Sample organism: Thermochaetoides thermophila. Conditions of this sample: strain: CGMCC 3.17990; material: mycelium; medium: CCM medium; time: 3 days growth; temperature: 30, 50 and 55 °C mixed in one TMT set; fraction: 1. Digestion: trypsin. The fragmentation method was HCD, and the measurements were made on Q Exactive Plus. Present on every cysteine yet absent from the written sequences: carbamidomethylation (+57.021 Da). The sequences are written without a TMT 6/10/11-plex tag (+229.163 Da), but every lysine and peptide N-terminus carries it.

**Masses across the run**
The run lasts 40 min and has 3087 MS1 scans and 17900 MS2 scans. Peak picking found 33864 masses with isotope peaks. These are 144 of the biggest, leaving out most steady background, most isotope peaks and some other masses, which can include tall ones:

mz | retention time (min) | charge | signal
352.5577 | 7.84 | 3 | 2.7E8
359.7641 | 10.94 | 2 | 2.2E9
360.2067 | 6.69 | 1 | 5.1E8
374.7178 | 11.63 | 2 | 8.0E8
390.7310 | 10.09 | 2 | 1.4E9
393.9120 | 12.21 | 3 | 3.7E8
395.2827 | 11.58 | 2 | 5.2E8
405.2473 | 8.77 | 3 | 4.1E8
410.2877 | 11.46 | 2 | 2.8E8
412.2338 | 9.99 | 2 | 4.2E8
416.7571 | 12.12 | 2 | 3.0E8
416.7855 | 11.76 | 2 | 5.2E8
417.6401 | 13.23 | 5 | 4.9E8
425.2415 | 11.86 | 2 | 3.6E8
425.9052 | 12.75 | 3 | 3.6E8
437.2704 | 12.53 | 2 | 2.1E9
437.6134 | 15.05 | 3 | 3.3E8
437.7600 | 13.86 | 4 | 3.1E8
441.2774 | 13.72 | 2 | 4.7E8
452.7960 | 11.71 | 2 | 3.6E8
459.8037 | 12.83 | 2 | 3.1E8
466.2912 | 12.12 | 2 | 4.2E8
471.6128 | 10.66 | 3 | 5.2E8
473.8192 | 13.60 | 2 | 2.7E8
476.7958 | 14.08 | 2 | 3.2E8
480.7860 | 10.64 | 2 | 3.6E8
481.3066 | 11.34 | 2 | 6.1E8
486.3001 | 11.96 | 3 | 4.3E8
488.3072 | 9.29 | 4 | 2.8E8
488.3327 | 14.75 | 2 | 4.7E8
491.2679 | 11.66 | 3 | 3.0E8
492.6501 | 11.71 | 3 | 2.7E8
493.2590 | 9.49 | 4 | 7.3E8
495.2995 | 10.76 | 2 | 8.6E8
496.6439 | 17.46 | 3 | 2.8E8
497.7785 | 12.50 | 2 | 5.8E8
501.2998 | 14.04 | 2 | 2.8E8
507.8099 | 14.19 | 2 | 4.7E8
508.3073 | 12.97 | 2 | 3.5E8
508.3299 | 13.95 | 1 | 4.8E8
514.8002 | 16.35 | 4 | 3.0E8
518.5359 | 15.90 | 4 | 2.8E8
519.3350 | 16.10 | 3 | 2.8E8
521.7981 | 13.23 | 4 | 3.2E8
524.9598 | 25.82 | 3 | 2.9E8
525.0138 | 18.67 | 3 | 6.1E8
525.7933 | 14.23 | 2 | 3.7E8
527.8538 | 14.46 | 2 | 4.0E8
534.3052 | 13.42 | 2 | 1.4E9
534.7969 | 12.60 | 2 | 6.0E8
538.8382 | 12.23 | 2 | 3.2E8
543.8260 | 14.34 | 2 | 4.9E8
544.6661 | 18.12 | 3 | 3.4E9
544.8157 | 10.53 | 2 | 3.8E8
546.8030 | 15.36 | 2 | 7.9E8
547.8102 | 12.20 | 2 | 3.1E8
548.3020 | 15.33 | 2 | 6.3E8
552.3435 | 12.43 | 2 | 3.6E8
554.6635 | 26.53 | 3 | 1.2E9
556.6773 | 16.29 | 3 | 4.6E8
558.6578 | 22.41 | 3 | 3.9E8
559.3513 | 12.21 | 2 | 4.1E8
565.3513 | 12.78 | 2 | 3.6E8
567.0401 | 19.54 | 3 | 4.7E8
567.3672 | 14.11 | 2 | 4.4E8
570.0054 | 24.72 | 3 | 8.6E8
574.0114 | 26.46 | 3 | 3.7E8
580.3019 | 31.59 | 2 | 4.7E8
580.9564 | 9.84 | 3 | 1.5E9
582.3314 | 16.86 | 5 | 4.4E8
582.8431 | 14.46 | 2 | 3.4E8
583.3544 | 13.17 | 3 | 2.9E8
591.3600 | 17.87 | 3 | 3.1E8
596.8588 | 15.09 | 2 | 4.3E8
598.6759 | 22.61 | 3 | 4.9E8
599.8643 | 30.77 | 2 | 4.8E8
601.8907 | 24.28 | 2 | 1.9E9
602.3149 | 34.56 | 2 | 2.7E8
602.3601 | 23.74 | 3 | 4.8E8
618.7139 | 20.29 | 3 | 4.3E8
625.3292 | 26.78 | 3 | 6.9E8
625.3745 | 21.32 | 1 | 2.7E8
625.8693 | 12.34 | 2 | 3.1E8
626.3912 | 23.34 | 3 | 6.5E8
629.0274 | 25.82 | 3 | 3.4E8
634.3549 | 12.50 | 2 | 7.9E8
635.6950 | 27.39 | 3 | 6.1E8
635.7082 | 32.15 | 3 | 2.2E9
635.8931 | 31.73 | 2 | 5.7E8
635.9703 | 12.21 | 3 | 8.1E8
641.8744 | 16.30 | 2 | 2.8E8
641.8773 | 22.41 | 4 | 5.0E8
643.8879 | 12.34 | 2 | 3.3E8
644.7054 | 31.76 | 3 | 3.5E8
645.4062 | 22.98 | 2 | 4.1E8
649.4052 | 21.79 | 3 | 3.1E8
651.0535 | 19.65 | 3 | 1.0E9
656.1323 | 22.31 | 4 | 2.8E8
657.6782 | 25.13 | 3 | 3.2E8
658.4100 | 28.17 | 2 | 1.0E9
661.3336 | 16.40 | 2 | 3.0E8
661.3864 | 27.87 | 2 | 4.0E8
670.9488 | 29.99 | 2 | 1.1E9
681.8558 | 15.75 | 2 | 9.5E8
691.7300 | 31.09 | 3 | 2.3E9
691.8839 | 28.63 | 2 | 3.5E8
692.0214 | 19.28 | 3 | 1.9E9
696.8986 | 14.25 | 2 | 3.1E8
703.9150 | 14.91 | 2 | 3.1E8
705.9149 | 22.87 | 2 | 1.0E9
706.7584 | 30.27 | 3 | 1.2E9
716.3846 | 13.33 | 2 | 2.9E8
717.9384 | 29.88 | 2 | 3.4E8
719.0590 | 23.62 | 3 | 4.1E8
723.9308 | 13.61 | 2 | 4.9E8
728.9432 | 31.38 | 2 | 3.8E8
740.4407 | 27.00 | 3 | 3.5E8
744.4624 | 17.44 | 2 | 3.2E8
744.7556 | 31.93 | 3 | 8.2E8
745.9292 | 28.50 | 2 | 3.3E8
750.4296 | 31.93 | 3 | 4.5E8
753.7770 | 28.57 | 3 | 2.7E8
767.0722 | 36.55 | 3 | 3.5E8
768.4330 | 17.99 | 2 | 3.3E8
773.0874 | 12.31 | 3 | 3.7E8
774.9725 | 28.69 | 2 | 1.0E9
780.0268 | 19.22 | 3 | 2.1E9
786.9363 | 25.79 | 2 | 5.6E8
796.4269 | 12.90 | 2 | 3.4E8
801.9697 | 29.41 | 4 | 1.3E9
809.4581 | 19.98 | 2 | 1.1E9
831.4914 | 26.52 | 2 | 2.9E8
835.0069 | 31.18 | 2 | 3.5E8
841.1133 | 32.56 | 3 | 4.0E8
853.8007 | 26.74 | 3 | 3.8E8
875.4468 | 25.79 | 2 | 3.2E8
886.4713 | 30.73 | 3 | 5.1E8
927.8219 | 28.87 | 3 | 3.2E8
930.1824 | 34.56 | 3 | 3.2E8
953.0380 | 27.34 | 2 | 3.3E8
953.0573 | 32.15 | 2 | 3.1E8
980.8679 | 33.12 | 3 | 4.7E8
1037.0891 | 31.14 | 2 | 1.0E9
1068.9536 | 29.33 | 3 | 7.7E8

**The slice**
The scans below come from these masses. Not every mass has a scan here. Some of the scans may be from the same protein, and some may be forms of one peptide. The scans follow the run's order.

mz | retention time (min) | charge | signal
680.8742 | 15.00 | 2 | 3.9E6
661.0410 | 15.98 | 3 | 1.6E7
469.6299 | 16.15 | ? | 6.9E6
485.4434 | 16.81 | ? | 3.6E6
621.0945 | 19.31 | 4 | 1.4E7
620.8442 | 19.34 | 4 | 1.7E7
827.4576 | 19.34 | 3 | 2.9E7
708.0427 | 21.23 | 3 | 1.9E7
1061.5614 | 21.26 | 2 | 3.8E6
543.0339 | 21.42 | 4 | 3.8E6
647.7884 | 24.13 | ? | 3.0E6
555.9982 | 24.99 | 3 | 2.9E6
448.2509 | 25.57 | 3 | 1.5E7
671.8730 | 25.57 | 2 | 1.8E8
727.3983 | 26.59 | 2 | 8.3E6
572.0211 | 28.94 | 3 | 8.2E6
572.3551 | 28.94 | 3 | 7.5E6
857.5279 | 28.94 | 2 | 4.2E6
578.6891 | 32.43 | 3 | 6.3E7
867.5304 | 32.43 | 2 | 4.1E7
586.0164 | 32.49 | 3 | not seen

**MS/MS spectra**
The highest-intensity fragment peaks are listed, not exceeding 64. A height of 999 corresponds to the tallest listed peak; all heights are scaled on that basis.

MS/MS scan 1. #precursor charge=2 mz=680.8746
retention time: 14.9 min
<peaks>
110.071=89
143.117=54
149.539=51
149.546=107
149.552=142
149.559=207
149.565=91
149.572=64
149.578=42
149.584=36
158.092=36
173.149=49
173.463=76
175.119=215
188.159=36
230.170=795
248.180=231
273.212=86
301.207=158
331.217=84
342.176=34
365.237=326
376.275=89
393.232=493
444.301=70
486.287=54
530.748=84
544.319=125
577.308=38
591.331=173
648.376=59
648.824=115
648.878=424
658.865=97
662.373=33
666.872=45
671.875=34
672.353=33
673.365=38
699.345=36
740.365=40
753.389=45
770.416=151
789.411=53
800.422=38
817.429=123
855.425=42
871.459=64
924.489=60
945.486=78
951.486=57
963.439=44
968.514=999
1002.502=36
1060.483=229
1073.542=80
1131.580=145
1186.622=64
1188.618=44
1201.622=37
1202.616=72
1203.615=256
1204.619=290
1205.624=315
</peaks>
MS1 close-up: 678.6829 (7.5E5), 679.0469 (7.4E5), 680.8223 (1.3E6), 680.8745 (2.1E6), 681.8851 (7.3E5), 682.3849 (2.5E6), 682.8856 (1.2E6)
Proposed peptides:
* YPTPEQQLR | 0.99
Protein: Choline kinase-like protein (CTHT_0014200, G0S1N1, Chaetomium thermophilum)
What each peak is: 968.514 = y8, 230.170 = intact tag, 393.232 = b1, 365.237 = a1, 175.119 = y1, 591.331 = b3, 770.416 = y6, 544.319 = y4, 817.429 = b5, 1073.542 = b7, 945.486 = b6, 871.459 = y7, 1186.622 = b8, 951.486 = y8-NH3, 753.389 = y6-NH3, 673.365 = y5, 158.092 = y1-NH3, 671.875 = precursor-H2O^2, 672.353 = precursor-NH3^2

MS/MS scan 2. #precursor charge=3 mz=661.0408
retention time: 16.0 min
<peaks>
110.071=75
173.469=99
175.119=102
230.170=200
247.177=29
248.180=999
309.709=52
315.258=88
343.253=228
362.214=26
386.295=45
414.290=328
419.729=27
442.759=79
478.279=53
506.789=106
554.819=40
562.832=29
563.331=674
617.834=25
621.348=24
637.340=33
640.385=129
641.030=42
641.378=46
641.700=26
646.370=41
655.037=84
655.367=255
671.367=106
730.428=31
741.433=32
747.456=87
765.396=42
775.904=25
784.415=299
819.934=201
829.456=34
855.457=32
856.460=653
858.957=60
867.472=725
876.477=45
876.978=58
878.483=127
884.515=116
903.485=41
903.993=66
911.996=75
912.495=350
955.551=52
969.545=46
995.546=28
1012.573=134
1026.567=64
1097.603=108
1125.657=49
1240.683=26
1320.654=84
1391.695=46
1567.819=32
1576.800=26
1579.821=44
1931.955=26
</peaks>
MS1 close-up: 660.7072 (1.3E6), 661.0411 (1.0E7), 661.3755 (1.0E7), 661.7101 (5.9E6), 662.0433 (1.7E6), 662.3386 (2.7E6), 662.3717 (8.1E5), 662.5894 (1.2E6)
Proposed peptides: unknown

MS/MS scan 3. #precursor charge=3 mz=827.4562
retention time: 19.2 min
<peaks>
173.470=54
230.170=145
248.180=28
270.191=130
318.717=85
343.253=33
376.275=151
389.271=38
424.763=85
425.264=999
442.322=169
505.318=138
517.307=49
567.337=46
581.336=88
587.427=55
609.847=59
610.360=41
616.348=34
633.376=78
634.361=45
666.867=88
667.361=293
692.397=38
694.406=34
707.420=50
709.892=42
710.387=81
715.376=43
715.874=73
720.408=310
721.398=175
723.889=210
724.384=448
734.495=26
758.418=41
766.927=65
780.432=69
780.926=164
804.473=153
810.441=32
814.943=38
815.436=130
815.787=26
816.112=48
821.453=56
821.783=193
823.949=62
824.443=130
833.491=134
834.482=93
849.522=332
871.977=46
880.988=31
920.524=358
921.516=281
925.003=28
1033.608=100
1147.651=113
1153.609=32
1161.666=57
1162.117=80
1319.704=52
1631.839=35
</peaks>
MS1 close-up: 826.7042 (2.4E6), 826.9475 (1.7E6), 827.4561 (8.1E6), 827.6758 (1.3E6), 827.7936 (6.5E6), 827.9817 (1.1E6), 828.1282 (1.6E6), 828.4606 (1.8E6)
Proposed peptides:
* KFDPSQGN[+0.9840]NISLSQEK | 0.40
* KFDPSQGNNISLSQ[+0.9840]EK | 0.20
These differ only in where the modification sits.
Protein: Putative GTP-binding protein (CTHT_0004810, G0RXZ2, Chaetomium thermophilum), if the peptide is right
What each peak is (top candidate): 425.264 = b3^2, 724.384 = b9^2, 920.524 = y6, 849.522 = b3, 720.408 = y4, 667.361 = b8^2, 821.783 = precursor-NH3^3, 780.926 = b10^2, 376.275 = y1, 230.170 = intact tag, 505.318 = y2, 833.491 = y5, 824.443 = b11^2, 815.436 = b11-H2O^2, 1147.651 = y8, 1033.608 = b5, 581.336 = b6^2, 633.376 = y3, 715.874 = b9-NH3^2, 609.847 = b7^2, 1161.666 = b6, 821.453 = precursor-H2O^3, 587.427 = b1, 1319.704 = y10, 517.307 = b5^2, 871.977 = b12-H2O^2, 715.376 = b9-H2O^2, 1631.839 = y13, 616.348 = y3-NH3, 880.988 = b12^2, 734.495 = b2

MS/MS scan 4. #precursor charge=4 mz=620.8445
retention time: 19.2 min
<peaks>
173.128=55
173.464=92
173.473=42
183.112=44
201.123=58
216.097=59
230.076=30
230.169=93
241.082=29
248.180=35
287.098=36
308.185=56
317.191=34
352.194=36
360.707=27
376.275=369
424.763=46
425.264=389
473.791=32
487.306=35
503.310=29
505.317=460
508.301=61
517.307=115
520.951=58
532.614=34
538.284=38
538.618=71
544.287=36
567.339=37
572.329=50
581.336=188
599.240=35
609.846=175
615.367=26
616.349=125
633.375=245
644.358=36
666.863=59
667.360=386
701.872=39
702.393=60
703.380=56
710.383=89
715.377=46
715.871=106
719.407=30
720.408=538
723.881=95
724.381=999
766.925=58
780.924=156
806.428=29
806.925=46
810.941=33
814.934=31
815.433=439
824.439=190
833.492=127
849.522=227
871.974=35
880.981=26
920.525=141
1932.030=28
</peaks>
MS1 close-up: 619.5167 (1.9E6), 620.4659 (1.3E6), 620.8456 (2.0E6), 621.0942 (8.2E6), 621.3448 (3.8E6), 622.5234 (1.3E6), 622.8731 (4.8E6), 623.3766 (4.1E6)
Proposed peptides:
* KFDPSQGN[+0.9840]NISLSQEK | 0.75
* KFDPSQGNN[+0.9840]ISLSQEK | 0.10
These differ only in where the modification sits.
Protein: Putative GTP-binding protein (CTHT_0004810, G0RXZ2, Chaetomium thermophilum)
What each peak is (top candidate): 724.381 = b9^2, 720.408 = y4, 505.317 = y2, 815.433 = b11-H2O^2, 425.264 = b3^2, 667.360 = b8^2, 376.275 = y1, 633.375 = y3, 849.522 = b3, 824.439 = b11^2, 581.336 = b6^2, 609.846 = b7^2, 780.924 = b10^2, 920.525 = y6, 833.492 = y5, 517.307 = b5^2, 715.871 = b9-NH3^2, 230.169 = intact tag, 508.301 = b5-H2O^2, 702.393 = y4-H2O, 216.097 = internal SQ, 201.123 = internal IS, 703.380 = y4-NH3, 308.185 = y3-H2O^2, 173.128 = internal IS-CO, 572.329 = b6-H2O^2, 715.377 = b9-H2O^2, 183.112 = internal IS-H2O, 352.194 = y4-NH3^2, 287.098 = internal GN[+0.9840]N, 487.306 = y2-H2O, 871.974 = b12-H2O^2, 599.240 = internal PSQGN[+0.9840]N, 317.191 = y3^2, 473.791 = b4^2, 230.076 = internal N[+0.9840]N, 360.707 = y4^2, 880.981 = b12^2, 615.367 = y3-H2O

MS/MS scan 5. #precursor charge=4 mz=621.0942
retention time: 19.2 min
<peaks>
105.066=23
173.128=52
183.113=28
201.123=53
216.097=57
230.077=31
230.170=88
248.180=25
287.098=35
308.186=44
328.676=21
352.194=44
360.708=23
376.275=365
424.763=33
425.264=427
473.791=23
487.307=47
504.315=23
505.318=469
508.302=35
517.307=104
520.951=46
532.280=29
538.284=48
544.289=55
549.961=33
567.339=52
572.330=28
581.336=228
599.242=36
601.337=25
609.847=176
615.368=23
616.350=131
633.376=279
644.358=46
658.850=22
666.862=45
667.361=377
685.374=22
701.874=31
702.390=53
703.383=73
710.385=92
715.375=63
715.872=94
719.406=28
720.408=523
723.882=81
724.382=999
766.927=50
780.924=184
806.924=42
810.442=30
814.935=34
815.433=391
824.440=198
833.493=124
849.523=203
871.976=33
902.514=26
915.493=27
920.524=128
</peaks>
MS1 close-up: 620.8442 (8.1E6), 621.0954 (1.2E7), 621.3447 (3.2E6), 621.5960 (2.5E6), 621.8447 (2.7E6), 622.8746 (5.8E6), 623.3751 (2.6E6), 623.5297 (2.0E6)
Proposed peptides:
* KFDPSQGN[+0.9840]NISLSQEK selected as M+1 | 0.80
* KFDPSQGNN[+0.9840]ISLSQEK selected as M+1 | 0.10
Protein: Putative GTP-binding protein (CTHT_0004810, G0RXZ2, Chaetomium thermophilum)
What each peak is (top candidate): 724.382 = b9^2, 720.408 = y4, 505.318 = y2, 425.264 = b3^2, 815.433 = b11-H2O^2, 667.361 = b8^2, 376.275 = y1, 633.376 = y3, 581.336 = b6^2, 849.523 = b3, 824.440 = b11^2, 780.924 = b10^2, 609.847 = b7^2, 920.524 = y6, 833.493 = y5, 517.307 = b5^2, 715.872 = b9-NH3^2, 230.170 = intact tag, 703.383 = y4-NH3, 715.375 = b9-H2O^2, 216.097 = internal SQ, 201.123 = internal IS, 173.128 = internal IS-CO, 487.307 = y2-H2O, 308.186 = y3-H2O^2, 352.194 = y4-NH3^2, 599.242 = internal PSQGN[+0.9840]N, 287.098 = internal GN[+0.9840]N, 508.302 = b5-H2O^2, 871.976 = b12-H2O^2, 230.077 = internal N[+0.9840]N, 183.113 = internal IS-H2O, 572.330 = b6-H2O^2, 915.493 = b13-H2O^2, 902.514 = y6-H2O, 601.337 = b7-NH3^2, 360.708 = y4^2, 473.791 = b4^2, 615.368 = y3-H2O, 658.850 = b8-NH3^2

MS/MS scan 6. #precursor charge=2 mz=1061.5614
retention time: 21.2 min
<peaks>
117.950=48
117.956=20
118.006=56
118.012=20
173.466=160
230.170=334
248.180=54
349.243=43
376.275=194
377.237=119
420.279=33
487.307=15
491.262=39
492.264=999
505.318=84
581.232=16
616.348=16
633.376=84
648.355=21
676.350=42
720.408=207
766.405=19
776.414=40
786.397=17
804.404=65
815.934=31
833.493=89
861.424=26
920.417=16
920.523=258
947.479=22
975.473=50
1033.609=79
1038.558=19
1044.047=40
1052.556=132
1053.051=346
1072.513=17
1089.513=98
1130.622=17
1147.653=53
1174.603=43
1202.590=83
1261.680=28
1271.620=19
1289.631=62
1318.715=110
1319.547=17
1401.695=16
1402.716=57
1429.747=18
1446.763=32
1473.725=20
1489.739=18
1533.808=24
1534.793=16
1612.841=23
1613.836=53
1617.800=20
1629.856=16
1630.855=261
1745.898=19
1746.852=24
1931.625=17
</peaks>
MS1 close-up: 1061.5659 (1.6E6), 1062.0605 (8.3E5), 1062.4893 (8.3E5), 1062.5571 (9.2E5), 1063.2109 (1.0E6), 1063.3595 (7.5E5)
Proposed peptides:
* FDPSQGNNISLSQEK | 0.99
Protein: Putative GTP-binding protein (CTHT_0004810, G0RXZ2, Chaetomium thermophilum)
What each peak is: 492.264 = b2, 1053.051 = precursor-NH3^2, 230.170 = intact tag, 1630.855 = y13, 920.523 = y6, 720.408 = y4, 376.275 = y1, 1052.556 = precursor-H2O^2, 377.237 = b1, 1318.715 = y10, 1089.513 = b8, 833.493 = y5, 633.376 = y3, 505.318 = y2, 1202.590 = b9, 1033.609 = y7, 804.404 = b5, 1289.631 = b10, 1402.716 = b11, 1613.836 = y13-NH3, 1147.653 = y8, 975.473 = b7, 1174.603 = a9, 349.243 = a1, 676.350 = b4, 776.414 = a5, 1446.763 = y11, 815.934 = y13^2, 1261.680 = y9, 861.424 = b6, 1533.808 = y12, 1746.852 = b14, 1612.841 = y13-H2O, 947.479 = a7, 648.355 = a4, 1617.800 = b13, 1271.620 = b10-H2O, 1745.898 = y14, 1429.747 = y11-NH3, 1489.739 = b12, 1130.622 = y8-NH3, 786.397 = b5-H2O, 616.348 = y3-NH3, 487.307 = y2-H2O

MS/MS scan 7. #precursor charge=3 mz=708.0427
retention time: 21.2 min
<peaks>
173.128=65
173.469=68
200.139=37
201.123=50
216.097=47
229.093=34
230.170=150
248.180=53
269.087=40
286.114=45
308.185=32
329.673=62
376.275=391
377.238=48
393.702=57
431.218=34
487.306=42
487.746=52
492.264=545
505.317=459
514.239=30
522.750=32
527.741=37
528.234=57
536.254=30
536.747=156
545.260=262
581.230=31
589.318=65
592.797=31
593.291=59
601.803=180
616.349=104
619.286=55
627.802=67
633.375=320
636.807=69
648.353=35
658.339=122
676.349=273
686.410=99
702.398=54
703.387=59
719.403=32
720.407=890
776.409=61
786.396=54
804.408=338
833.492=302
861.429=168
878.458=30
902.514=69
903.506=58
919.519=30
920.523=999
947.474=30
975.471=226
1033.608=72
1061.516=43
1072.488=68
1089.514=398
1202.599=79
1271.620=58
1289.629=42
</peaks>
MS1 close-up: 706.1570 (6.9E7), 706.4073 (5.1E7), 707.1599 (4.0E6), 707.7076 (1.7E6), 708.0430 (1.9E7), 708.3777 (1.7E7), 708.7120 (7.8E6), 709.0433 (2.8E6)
Same neutral mass as scan 6, in a different charge state and at about the same time. The peaks in common include that scan's b10, y1, y2, y3, y4, y5, y6 and y7.
Proposed peptides:
* FDPSQGNNISLSQEK | 0.99
Protein: Putative GTP-binding protein (CTHT_0004810, G0RXZ2, Chaetomium thermophilum)
What each peak is: 920.523 = y6, 720.407 = y4, 492.264 = b2, 505.317 = y2, 1089.514 = b8, 376.275 = y1, 804.408 = b5, 633.375 = y3, 833.492 = y5, 676.349 = b4, 975.471 = b7, 861.429 = b6, 230.170 = intact tag, 658.339 = b4-H2O, 616.349 = y3-NH3, 1202.599 = b9, 1033.608 = y7, 902.514 = y6-H2O, 1072.488 = b8-NH3, 589.318 = b3, 173.128 = internal IS-CO, 776.409 = a5, 703.387 = y4-NH3, 1271.620 = b10-H2O, 786.396 = b5-H2O, 702.398 = y4-H2O, 201.123 = internal IS, 377.238 = b1, 216.097 = internal SQ, 286.114 = internal GNN, 1061.516 = a8, 1289.629 = b10, 487.306 = y2-H2O, 648.353 = a4, 229.093 = internal NN, 308.185 = y3-H2O^2, 947.474 = a7

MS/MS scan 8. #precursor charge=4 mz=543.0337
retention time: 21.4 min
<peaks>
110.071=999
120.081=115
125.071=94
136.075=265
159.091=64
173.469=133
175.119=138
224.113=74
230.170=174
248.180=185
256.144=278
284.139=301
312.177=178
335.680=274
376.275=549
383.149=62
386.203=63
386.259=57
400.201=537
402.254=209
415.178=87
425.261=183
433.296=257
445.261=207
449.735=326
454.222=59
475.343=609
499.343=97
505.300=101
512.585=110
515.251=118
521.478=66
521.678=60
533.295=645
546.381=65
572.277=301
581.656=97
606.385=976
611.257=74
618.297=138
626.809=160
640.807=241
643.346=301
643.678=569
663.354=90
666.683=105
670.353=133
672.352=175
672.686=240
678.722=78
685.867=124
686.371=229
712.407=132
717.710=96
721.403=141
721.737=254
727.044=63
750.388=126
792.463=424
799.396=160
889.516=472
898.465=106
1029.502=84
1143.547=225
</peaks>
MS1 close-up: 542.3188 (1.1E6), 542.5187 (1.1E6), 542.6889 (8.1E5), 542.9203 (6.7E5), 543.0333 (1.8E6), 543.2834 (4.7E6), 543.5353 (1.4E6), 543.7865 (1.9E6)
Proposed peptides:
* ATMHEVMNHPWMVK | 0.99
Protein: non-specific serine/threonine protein kinase (CTHT_0041130, G0SA62, Chaetomium thermophilum)
What each peak is: 110.071 = imm. H, 606.385 = y3, 533.295 = b3, 475.343 = y2, 376.275 = y1, 400.201 = b5^2, 889.516 = y5, 792.463 = y4, 449.735 = b6^2, 572.277 = b8^2, 284.139 = internal PW, 256.144 = internal PW-CO, 335.680 = b4^2, 640.807 = b9^2, 1143.547 = b8, 402.254 = b2, 445.261 = y5^2, 230.170 = intact tag, 799.396 = b5, 670.353 = b4, 750.388 = y10^2, 685.867 = y9^2, 515.251 = b7^2, 898.465 = b6, 505.300 = a3, 415.178 = internal PWM, 1029.502 = b7, 159.091 = imm. W, 383.149 = internal MNH

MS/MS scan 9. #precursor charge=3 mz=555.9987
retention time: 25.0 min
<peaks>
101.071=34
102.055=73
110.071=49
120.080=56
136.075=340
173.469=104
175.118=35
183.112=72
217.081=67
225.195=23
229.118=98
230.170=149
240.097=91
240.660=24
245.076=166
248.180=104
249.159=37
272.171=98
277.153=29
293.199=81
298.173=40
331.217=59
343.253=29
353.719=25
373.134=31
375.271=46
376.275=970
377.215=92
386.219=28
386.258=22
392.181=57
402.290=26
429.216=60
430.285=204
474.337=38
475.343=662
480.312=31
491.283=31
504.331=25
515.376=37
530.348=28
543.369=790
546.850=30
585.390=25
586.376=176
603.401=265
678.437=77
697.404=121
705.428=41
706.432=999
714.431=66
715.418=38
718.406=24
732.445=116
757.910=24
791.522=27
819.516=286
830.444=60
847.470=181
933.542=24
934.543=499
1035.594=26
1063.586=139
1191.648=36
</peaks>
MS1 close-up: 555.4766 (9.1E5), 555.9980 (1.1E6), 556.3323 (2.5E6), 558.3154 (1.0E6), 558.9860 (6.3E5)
Proposed peptides:
* TVLYLDEQVK | 0.99
Protein: Choline kinase-like protein (CTHT_0014200, G0S1N1, Chaetomium thermophilum)
What each peak is: 706.432 = b4, 376.275 = y1, 543.369 = b3, 475.343 = y2, 934.543 = b6, 136.075 = imm. Y, 819.516 = b5, 603.401 = y3, 430.285 = b2, 847.470 = y5, 586.376 = y3-NH3, 245.076 = internal DE, 230.170 = intact tag, 1063.586 = b7, 732.445 = y4, 229.118 = internal LD, 678.437 = a4, 102.055 = imm. E, 217.081 = internal DE-CO, 714.431 = y4-H2O, 830.444 = y5-NH3, 331.217 = b1, 392.181 = internal YLD, 715.418 = y4-NH3, 249.159 = internal LY-CO, 515.376 = a3, 1191.648 = b8, 101.071 = imm. Q, 373.134 = internal DEQ, 277.153 = internal LY, 791.522 = a5, 1035.594 = a7, 402.290 = a2, 585.390 = y3-H2O

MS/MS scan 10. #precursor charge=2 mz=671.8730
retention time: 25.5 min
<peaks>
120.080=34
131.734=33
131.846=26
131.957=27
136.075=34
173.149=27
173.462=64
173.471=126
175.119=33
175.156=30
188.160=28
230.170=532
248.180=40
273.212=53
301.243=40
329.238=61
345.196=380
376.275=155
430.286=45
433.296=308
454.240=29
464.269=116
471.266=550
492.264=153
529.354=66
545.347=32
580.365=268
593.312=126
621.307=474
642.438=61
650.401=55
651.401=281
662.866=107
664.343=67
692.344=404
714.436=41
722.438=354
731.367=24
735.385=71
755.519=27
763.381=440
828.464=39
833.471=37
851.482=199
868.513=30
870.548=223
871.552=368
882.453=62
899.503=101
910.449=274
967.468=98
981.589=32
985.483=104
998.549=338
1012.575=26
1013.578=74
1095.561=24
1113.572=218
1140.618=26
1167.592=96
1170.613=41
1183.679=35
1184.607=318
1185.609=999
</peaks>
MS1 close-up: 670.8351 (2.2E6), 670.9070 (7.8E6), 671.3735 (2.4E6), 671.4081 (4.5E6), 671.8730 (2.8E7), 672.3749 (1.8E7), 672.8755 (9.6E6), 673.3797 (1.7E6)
Proposed peptides:
* DFEAAFGK | 0.99
Protein: Mitochondrial carrier protein (CTHT_0007260, G0RYM9, Chaetomium thermophilum)
What each peak is: 230.170 = intact tag, 621.307 = b3, 763.381 = b5, 692.344 = b4, 345.196 = b1, 722.438 = y5, 998.549 = y7, 433.296 = y2, 651.401 = y4, 910.449 = b6, 580.365 = y3, 851.482 = y6, 376.275 = y1, 492.264 = b2, 593.312 = a3, 464.269 = a2, 662.866 = precursor-H2O^2, 967.468 = b7, 735.385 = a5, 882.453 = a6, 833.471 = y6-H2O, 120.080 = imm. F

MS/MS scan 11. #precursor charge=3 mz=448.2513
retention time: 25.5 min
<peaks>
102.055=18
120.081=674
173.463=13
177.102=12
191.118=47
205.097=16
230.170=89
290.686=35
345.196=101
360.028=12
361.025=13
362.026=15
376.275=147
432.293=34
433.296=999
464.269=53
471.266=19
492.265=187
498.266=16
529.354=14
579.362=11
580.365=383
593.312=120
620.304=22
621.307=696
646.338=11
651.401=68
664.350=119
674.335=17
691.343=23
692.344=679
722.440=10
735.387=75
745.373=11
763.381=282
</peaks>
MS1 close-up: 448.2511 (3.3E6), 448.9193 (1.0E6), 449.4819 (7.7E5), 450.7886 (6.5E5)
Same neutral mass as scan 10, in a different charge state and at about the same time. The peaks in common include that scan's b3, b4, b5, y1, y2, y3, y4 and y5.
Proposed peptides:
* DFEAAFGK | 0.99
Protein: Mitochondrial carrier protein (CTHT_0007260, G0RYM9, Chaetomium thermophilum)
What each peak is: 433.296 = y2, 621.307 = b3, 692.344 = b4, 120.081 = imm. F, 580.365 = y3, 763.381 = b5, 492.265 = b2, 376.275 = y1, 593.312 = a3, 664.350 = a4, 345.196 = b1, 230.170 = intact tag, 735.387 = a5, 651.401 = y4, 464.269 = a2, 290.686 = y3^2, 102.055 = imm. E, 674.335 = b4-H2O, 205.097 = internal FG, 177.102 = internal FG-CO, 745.373 = b5-H2O, 722.440 = y5

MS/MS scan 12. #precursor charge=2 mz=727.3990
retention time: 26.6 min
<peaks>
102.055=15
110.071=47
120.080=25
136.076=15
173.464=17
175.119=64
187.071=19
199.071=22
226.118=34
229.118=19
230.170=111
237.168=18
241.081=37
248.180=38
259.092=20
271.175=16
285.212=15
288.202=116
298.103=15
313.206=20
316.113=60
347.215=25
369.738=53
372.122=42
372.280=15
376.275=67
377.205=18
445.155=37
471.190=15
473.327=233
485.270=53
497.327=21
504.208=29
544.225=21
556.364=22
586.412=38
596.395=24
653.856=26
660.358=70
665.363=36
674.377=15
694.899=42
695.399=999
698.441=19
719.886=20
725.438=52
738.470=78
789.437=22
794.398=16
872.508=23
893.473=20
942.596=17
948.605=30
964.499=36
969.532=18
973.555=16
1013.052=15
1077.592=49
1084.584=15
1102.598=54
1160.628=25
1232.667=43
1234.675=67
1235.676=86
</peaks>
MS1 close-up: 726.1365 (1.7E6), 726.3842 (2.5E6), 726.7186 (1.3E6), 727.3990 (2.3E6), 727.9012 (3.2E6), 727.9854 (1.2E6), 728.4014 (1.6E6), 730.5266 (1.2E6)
Proposed peptides:
* M[+15.9949]LAVEFTEIR | 0.90
Protein: non-specific serine/threonine protein kinase (CTHT_0041130, G0SA62, Chaetomium thermophilum)
What each peak is: 695.399 = precursor-CH4SO^2, 288.202 = y2, 230.170 = intact tag, 175.119 = y1, 1102.598 = b8-CH4SO, 725.438 = b5-CH4SO, 1077.592 = y9, 665.363 = y5, 964.499 = y8, 120.080 = imm. F, 596.395 = b4-CH4SO, 872.508 = b6-CH4SO, 789.437 = b5, 497.327 = b3-CH4SO, 893.473 = y7, 377.205 = b1, 794.398 = y6, 973.555 = b7-CH4SO, 271.175 = y2-NH3, 102.055 = imm. E

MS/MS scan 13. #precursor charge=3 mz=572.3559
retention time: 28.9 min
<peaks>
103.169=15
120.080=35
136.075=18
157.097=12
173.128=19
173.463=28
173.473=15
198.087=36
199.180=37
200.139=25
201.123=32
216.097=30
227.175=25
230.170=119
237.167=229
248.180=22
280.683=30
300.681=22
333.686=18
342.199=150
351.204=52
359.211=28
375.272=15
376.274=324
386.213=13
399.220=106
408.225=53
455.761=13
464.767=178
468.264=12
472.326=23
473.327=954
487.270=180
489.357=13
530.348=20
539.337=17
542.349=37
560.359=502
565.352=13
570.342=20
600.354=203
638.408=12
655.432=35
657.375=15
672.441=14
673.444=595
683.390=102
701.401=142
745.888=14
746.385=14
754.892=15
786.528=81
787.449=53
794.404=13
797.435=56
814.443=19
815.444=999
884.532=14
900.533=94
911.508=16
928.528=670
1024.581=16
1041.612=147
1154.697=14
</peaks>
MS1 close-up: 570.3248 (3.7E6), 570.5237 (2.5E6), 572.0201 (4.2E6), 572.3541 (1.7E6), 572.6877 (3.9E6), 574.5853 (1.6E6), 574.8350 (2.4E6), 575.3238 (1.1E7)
Proposed peptides:
* EQLTNLILSPK selected as M+1 | 0.99
Protein: non-specific serine/threonine protein kinase (CTHT_0041130, G0SA62, Chaetomium thermophilum)
What each peak is: 815.444 = b5, 473.327 = y2, 928.528 = b6, 673.444 = y4, 560.359 = y3, 376.274 = y1, 237.167 = y2^2, 600.354 = b3, 487.270 = b2, 1041.612 = b7, 701.401 = b4, 230.170 = intact tag, 683.390 = b4-H2O, 900.533 = a6, 786.528 = y5, 797.435 = b5-H2O, 787.449 = a5, 542.349 = y3-H2O, 199.180 = internal LI-CO, 198.087 = internal TN-H2O, 655.432 = y4-H2O, 201.123 = internal LS, 280.683 = y3^2, 216.097 = internal TN, 359.211 = b1, 227.175 = internal LI, 173.128 = internal LS-CO, 1024.581 = b7-NH3, 911.508 = b6-NH3, 1154.697 = b8

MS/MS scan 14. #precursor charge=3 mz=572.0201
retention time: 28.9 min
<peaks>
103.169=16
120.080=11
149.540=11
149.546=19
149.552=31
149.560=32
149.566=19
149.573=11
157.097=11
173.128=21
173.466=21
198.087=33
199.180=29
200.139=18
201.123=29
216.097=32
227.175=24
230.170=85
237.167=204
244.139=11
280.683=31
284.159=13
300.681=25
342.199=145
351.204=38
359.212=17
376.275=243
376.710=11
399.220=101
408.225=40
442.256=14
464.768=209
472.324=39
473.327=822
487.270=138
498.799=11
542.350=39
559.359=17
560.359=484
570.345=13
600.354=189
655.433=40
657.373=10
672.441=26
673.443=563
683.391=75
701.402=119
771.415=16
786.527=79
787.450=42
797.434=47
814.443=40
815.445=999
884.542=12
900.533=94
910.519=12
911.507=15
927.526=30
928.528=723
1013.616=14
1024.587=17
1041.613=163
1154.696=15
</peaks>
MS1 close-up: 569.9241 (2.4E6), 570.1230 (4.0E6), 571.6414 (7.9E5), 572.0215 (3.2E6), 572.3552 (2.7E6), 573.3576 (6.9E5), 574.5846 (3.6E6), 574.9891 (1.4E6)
Proposed peptides:
* EQLTNLILSPK | 0.99
Protein: non-specific serine/threonine protein kinase (CTHT_0041130, G0SA62, Chaetomium thermophilum)
What each peak is: 815.445 = b5, 473.327 = y2, 928.528 = b6, 673.443 = y4, 560.359 = y3, 376.275 = y1, 237.167 = y2^2, 600.354 = b3, 1041.613 = b7, 487.270 = b2, 701.402 = b4, 900.533 = a6, 230.170 = intact tag, 786.527 = y5, 683.391 = b4-H2O, 797.434 = b5-H2O, 787.450 = a5, 655.433 = y4-H2O, 542.350 = y3-H2O, 198.087 = internal TN-H2O, 216.097 = internal TN, 280.683 = y3^2, 201.123 = internal LS, 199.180 = internal LI-CO, 227.175 = internal LI, 173.128 = internal LS-CO, 359.212 = b1, 1024.587 = b7-NH3, 1154.696 = b8, 911.507 = b6-NH3, 1013.616 = a7, 910.519 = b6-H2O

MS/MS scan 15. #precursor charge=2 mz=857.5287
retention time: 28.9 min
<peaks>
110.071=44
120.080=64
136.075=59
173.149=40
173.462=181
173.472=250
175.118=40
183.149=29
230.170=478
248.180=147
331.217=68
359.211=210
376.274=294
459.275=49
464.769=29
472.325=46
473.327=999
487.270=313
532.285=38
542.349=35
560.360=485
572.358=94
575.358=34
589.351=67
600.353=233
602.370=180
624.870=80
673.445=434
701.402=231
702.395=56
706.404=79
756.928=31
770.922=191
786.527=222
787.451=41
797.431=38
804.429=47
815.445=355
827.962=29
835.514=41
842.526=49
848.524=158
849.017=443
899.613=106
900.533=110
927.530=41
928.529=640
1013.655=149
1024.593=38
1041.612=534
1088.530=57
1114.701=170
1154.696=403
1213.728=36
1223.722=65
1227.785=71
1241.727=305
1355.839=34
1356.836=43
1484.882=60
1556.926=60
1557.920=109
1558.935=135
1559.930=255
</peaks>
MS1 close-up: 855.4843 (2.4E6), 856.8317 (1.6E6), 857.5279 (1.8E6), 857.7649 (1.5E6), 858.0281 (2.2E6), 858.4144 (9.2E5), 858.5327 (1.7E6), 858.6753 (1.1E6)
Same neutral mass as scan 14, at another charge and at about the same time. The peaks in common include scan 14's b6, b7, b8, y1, y2, y3, y4 and y5.
Proposed peptides:
* EQLTNLILSPK | 0.99
Protein: non-specific serine/threonine protein kinase (CTHT_0041130, G0SA62, Chaetomium thermophilum)
What each peak is: 473.327 = y2, 928.529 = b6, 1041.612 = b7, 560.360 = y3, 230.170 = intact tag, 849.017 = precursor-NH3^2, 673.445 = y4, 1154.696 = b8, 815.445 = b5, 487.270 = b2, 1241.727 = b9, 376.274 = y1, 600.353 = b3, 701.402 = b4, 786.527 = y5, 359.211 = b1, 1114.701 = y8, 848.524 = precursor-H2O^2, 1013.655 = y7, 900.533 = a6, 899.613 = y6, 572.358 = a3, 1227.785 = y9, 331.217 = a1, 1223.722 = b9-H2O, 459.275 = a2, 1356.836 = y10 isotope, 787.451 = a5, 797.431 = b5-H2O, 1024.593 = b7-NH3, 1213.728 = a9, 542.349 = y3-H2O, 1355.839 = y10

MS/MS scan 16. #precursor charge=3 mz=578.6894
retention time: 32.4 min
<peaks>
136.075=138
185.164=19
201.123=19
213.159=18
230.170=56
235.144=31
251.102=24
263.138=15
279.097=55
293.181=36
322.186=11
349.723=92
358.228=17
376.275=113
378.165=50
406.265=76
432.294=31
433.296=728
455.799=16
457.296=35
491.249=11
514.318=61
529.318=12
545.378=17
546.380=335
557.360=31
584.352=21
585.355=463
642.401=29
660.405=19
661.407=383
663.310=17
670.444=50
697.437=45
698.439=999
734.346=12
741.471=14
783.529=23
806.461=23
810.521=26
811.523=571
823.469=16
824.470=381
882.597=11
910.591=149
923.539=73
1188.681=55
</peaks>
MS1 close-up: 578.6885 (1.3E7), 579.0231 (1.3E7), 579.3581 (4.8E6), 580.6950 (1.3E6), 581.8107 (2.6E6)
Proposed peptides:
* GAVGALLVYDIGK | 0.99
Protein: Putative GTP-binding protein (CTHT_0004810, G0RXZ2, Chaetomium thermophilum)
What each peak is: 698.439 = b6, 433.296 = y2, 811.523 = b7, 585.355 = b5, 661.407 = y4, 824.470 = y5, 546.380 = y3, 910.591 = b8, 136.075 = imm. Y, 376.275 = y1, 923.539 = y6, 514.318 = b4, 230.170 = intact tag, 279.097 = internal YD, 1188.681 = b10, 378.165 = internal VYD, 670.444 = a6, 457.296 = b3, 557.360 = a5, 235.144 = internal VY-CO, 251.102 = internal YD-CO, 783.529 = a7, 806.461 = y5-H2O, 185.164 = internal LV-CO, 213.159 = internal LV, 358.228 = b2, 263.138 = internal VY, 491.249 = internal LVYD, 882.597 = a8

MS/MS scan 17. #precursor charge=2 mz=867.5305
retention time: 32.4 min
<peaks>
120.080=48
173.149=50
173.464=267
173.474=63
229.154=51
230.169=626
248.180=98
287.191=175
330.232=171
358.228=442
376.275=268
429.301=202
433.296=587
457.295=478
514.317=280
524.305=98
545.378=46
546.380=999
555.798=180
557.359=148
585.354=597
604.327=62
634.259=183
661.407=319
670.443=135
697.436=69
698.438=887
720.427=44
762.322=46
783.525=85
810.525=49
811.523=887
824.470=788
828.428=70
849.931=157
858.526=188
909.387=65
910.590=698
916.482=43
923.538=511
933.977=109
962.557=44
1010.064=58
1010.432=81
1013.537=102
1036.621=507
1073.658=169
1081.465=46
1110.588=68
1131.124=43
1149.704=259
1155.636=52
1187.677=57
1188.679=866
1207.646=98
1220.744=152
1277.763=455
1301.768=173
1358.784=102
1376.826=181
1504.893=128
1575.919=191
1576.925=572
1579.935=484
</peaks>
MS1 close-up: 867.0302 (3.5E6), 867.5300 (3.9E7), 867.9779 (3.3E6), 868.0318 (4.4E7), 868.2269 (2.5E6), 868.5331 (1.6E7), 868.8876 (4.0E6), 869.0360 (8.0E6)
Same neutral mass as scan 16, in a different charge state and at about the same time. Recurring here: that scan's b8, b10, y1, y2, y3, y4, y5 and y6.
Proposed peptides:
* GAVGALLVYDIGK | 0.99
Protein: Putative GTP-binding protein (CTHT_0004810, G0RXZ2, Chaetomium thermophilum)
What each peak is: 546.380 = y3, 698.438 = b6, 811.523 = b7, 1188.679 = b10, 824.470 = y5, 910.590 = b8, 230.169 = intact tag, 585.354 = b5, 433.296 = y2, 923.538 = y6, 1036.621 = y7, 457.295 = b3, 1277.763 = y10, 358.228 = b2, 661.407 = y4, 514.317 = b4, 376.275 = y1, 1149.704 = y8, 429.301 = a3, 858.526 = precursor-H2O^2, 1376.826 = y11, 287.191 = b1, 1301.768 = b11, 330.232 = a2, 1073.658 = b9, 1220.744 = y9, 557.359 = a5, 670.443 = a6, 1358.784 = b12, 783.525 = a7
Another precursor seems to contribute: FFPVLEPTKLEDGSIEPPPESNQGILR, charge 4, m/z 867.73; its peaks: 524.305 = b2, 720.427 = b4, 916.482 = y8, 962.557 = b6, 1013.537 = y9, 1110.588 = y10, 1207.646 = y11

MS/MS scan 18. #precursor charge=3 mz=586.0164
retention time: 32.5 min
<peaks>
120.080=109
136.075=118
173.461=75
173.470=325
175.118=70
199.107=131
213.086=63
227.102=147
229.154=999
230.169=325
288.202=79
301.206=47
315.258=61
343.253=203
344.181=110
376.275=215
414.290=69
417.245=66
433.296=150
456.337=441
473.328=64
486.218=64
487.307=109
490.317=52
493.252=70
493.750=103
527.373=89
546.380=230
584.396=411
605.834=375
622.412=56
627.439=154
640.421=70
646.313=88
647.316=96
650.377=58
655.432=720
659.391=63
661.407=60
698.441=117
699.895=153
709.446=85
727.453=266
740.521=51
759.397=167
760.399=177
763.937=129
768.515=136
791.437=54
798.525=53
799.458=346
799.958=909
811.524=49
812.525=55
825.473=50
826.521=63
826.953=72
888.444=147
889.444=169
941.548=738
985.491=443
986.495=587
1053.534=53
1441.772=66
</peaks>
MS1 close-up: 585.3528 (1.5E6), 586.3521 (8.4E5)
Proposed peptides:
* GAVGALLVYDIGK + a sodium ion in place of a proton (+21.982 Da) (site open) | 0.40
Protein: Putative GTP-binding protein (CTHT_0004810, G0RXZ2, Chaetomium thermophilum), if the peptide is right
What each peak is: 230.169 = intact tag, 546.380 = y3, 376.275 = y1, 433.296 = y2, 136.075 = imm. Y, 698.441 = b6, 650.377 = y10^2, 811.524 = b7

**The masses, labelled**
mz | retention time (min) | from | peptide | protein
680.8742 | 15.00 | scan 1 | YPTPEQQLR | Choline kinase-like protein (G0S1N1)
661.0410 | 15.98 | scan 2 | no label | -
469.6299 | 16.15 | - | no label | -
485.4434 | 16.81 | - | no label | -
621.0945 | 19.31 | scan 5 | KFDPSQGN[+0.9840]NISLSQEK selected as M+1 (uncertain) | Putative GTP-binding protein (G0RXZ2)
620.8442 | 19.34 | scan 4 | KFDPSQGN[+0.9840]NISLSQEK (site uncertain) | Putative GTP-binding protein (G0RXZ2)
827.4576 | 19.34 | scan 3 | KFDPSQGN[+0.9840]NISLSQEK (only a guess) | Putative GTP-binding protein (G0RXZ2), if the peptide is right
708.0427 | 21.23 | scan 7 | FDPSQGNNISLSQEK | Putative GTP-binding protein (G0RXZ2)
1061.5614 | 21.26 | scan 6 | FDPSQGNNISLSQEK | Putative GTP-binding protein (G0RXZ2)
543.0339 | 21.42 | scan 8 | ATMHEVMNHPWMVK | non-specific serine/threonine protein kinase (G0SA62)
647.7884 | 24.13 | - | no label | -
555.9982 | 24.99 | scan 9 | TVLYLDEQVK | Choline kinase-like protein (G0S1N1)
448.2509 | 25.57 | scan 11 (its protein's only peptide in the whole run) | DFEAAFGK | Mitochondrial carrier protein (G0RYM9) (rests on one peptide)
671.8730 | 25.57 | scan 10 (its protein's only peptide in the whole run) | DFEAAFGK | Mitochondrial carrier protein (G0RYM9) (rests on one peptide)
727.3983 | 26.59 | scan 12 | M[+15.9949]LAVEFTEIR | non-specific serine/threonine protein kinase (G0SA62)
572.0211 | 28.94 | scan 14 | EQLTNLILSPK | non-specific serine/threonine protein kinase (G0SA62)
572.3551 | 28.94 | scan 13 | EQLTNLILSPK selected as M+1 | non-specific serine/threonine protein kinase (G0SA62)
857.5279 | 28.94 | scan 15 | EQLTNLILSPK | non-specific serine/threonine protein kinase (G0SA62)
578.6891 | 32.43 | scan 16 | GAVGALLVYDIGK | Putative GTP-binding protein (G0RXZ2)
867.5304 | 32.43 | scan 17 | GAVGALLVYDIGK | Putative GTP-binding protein (G0RXZ2)
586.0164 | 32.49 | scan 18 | GAVGALLVYDIGK and a sodium ion in place of a proton (+21.982 Da), position not fixed by the fragments (only a guess) | Putative GTP-binding protein (G0RXZ2), if the peptide is right

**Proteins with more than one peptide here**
- Scans 1 and 9: 2 peptides of Choline kinase-like protein (CTHT_0014200, G0S1N1, Chaetomium thermophilum). These scans cover residues 442-451 and 582-590 of its 755 residues.
- Scans 4, 5, 6, 7, 16 and 17: 3 peptides of Putative GTP-binding protein (CTHT_0004810, G0RXZ2, Chaetomium thermophilum). These scans cover residues 93-105 and 200-215 of its 224 residues. Scans 3 and 18 may belong here too.
- Scans 8, 12, 13, 14 and 15: 3 peptides of non-specific serine/threonine protein kinase (CTHT_0041130, G0SA62, Chaetomium thermophilum). These scans cover residues 369-382, 423-433 and 756-765 of its 853 residues.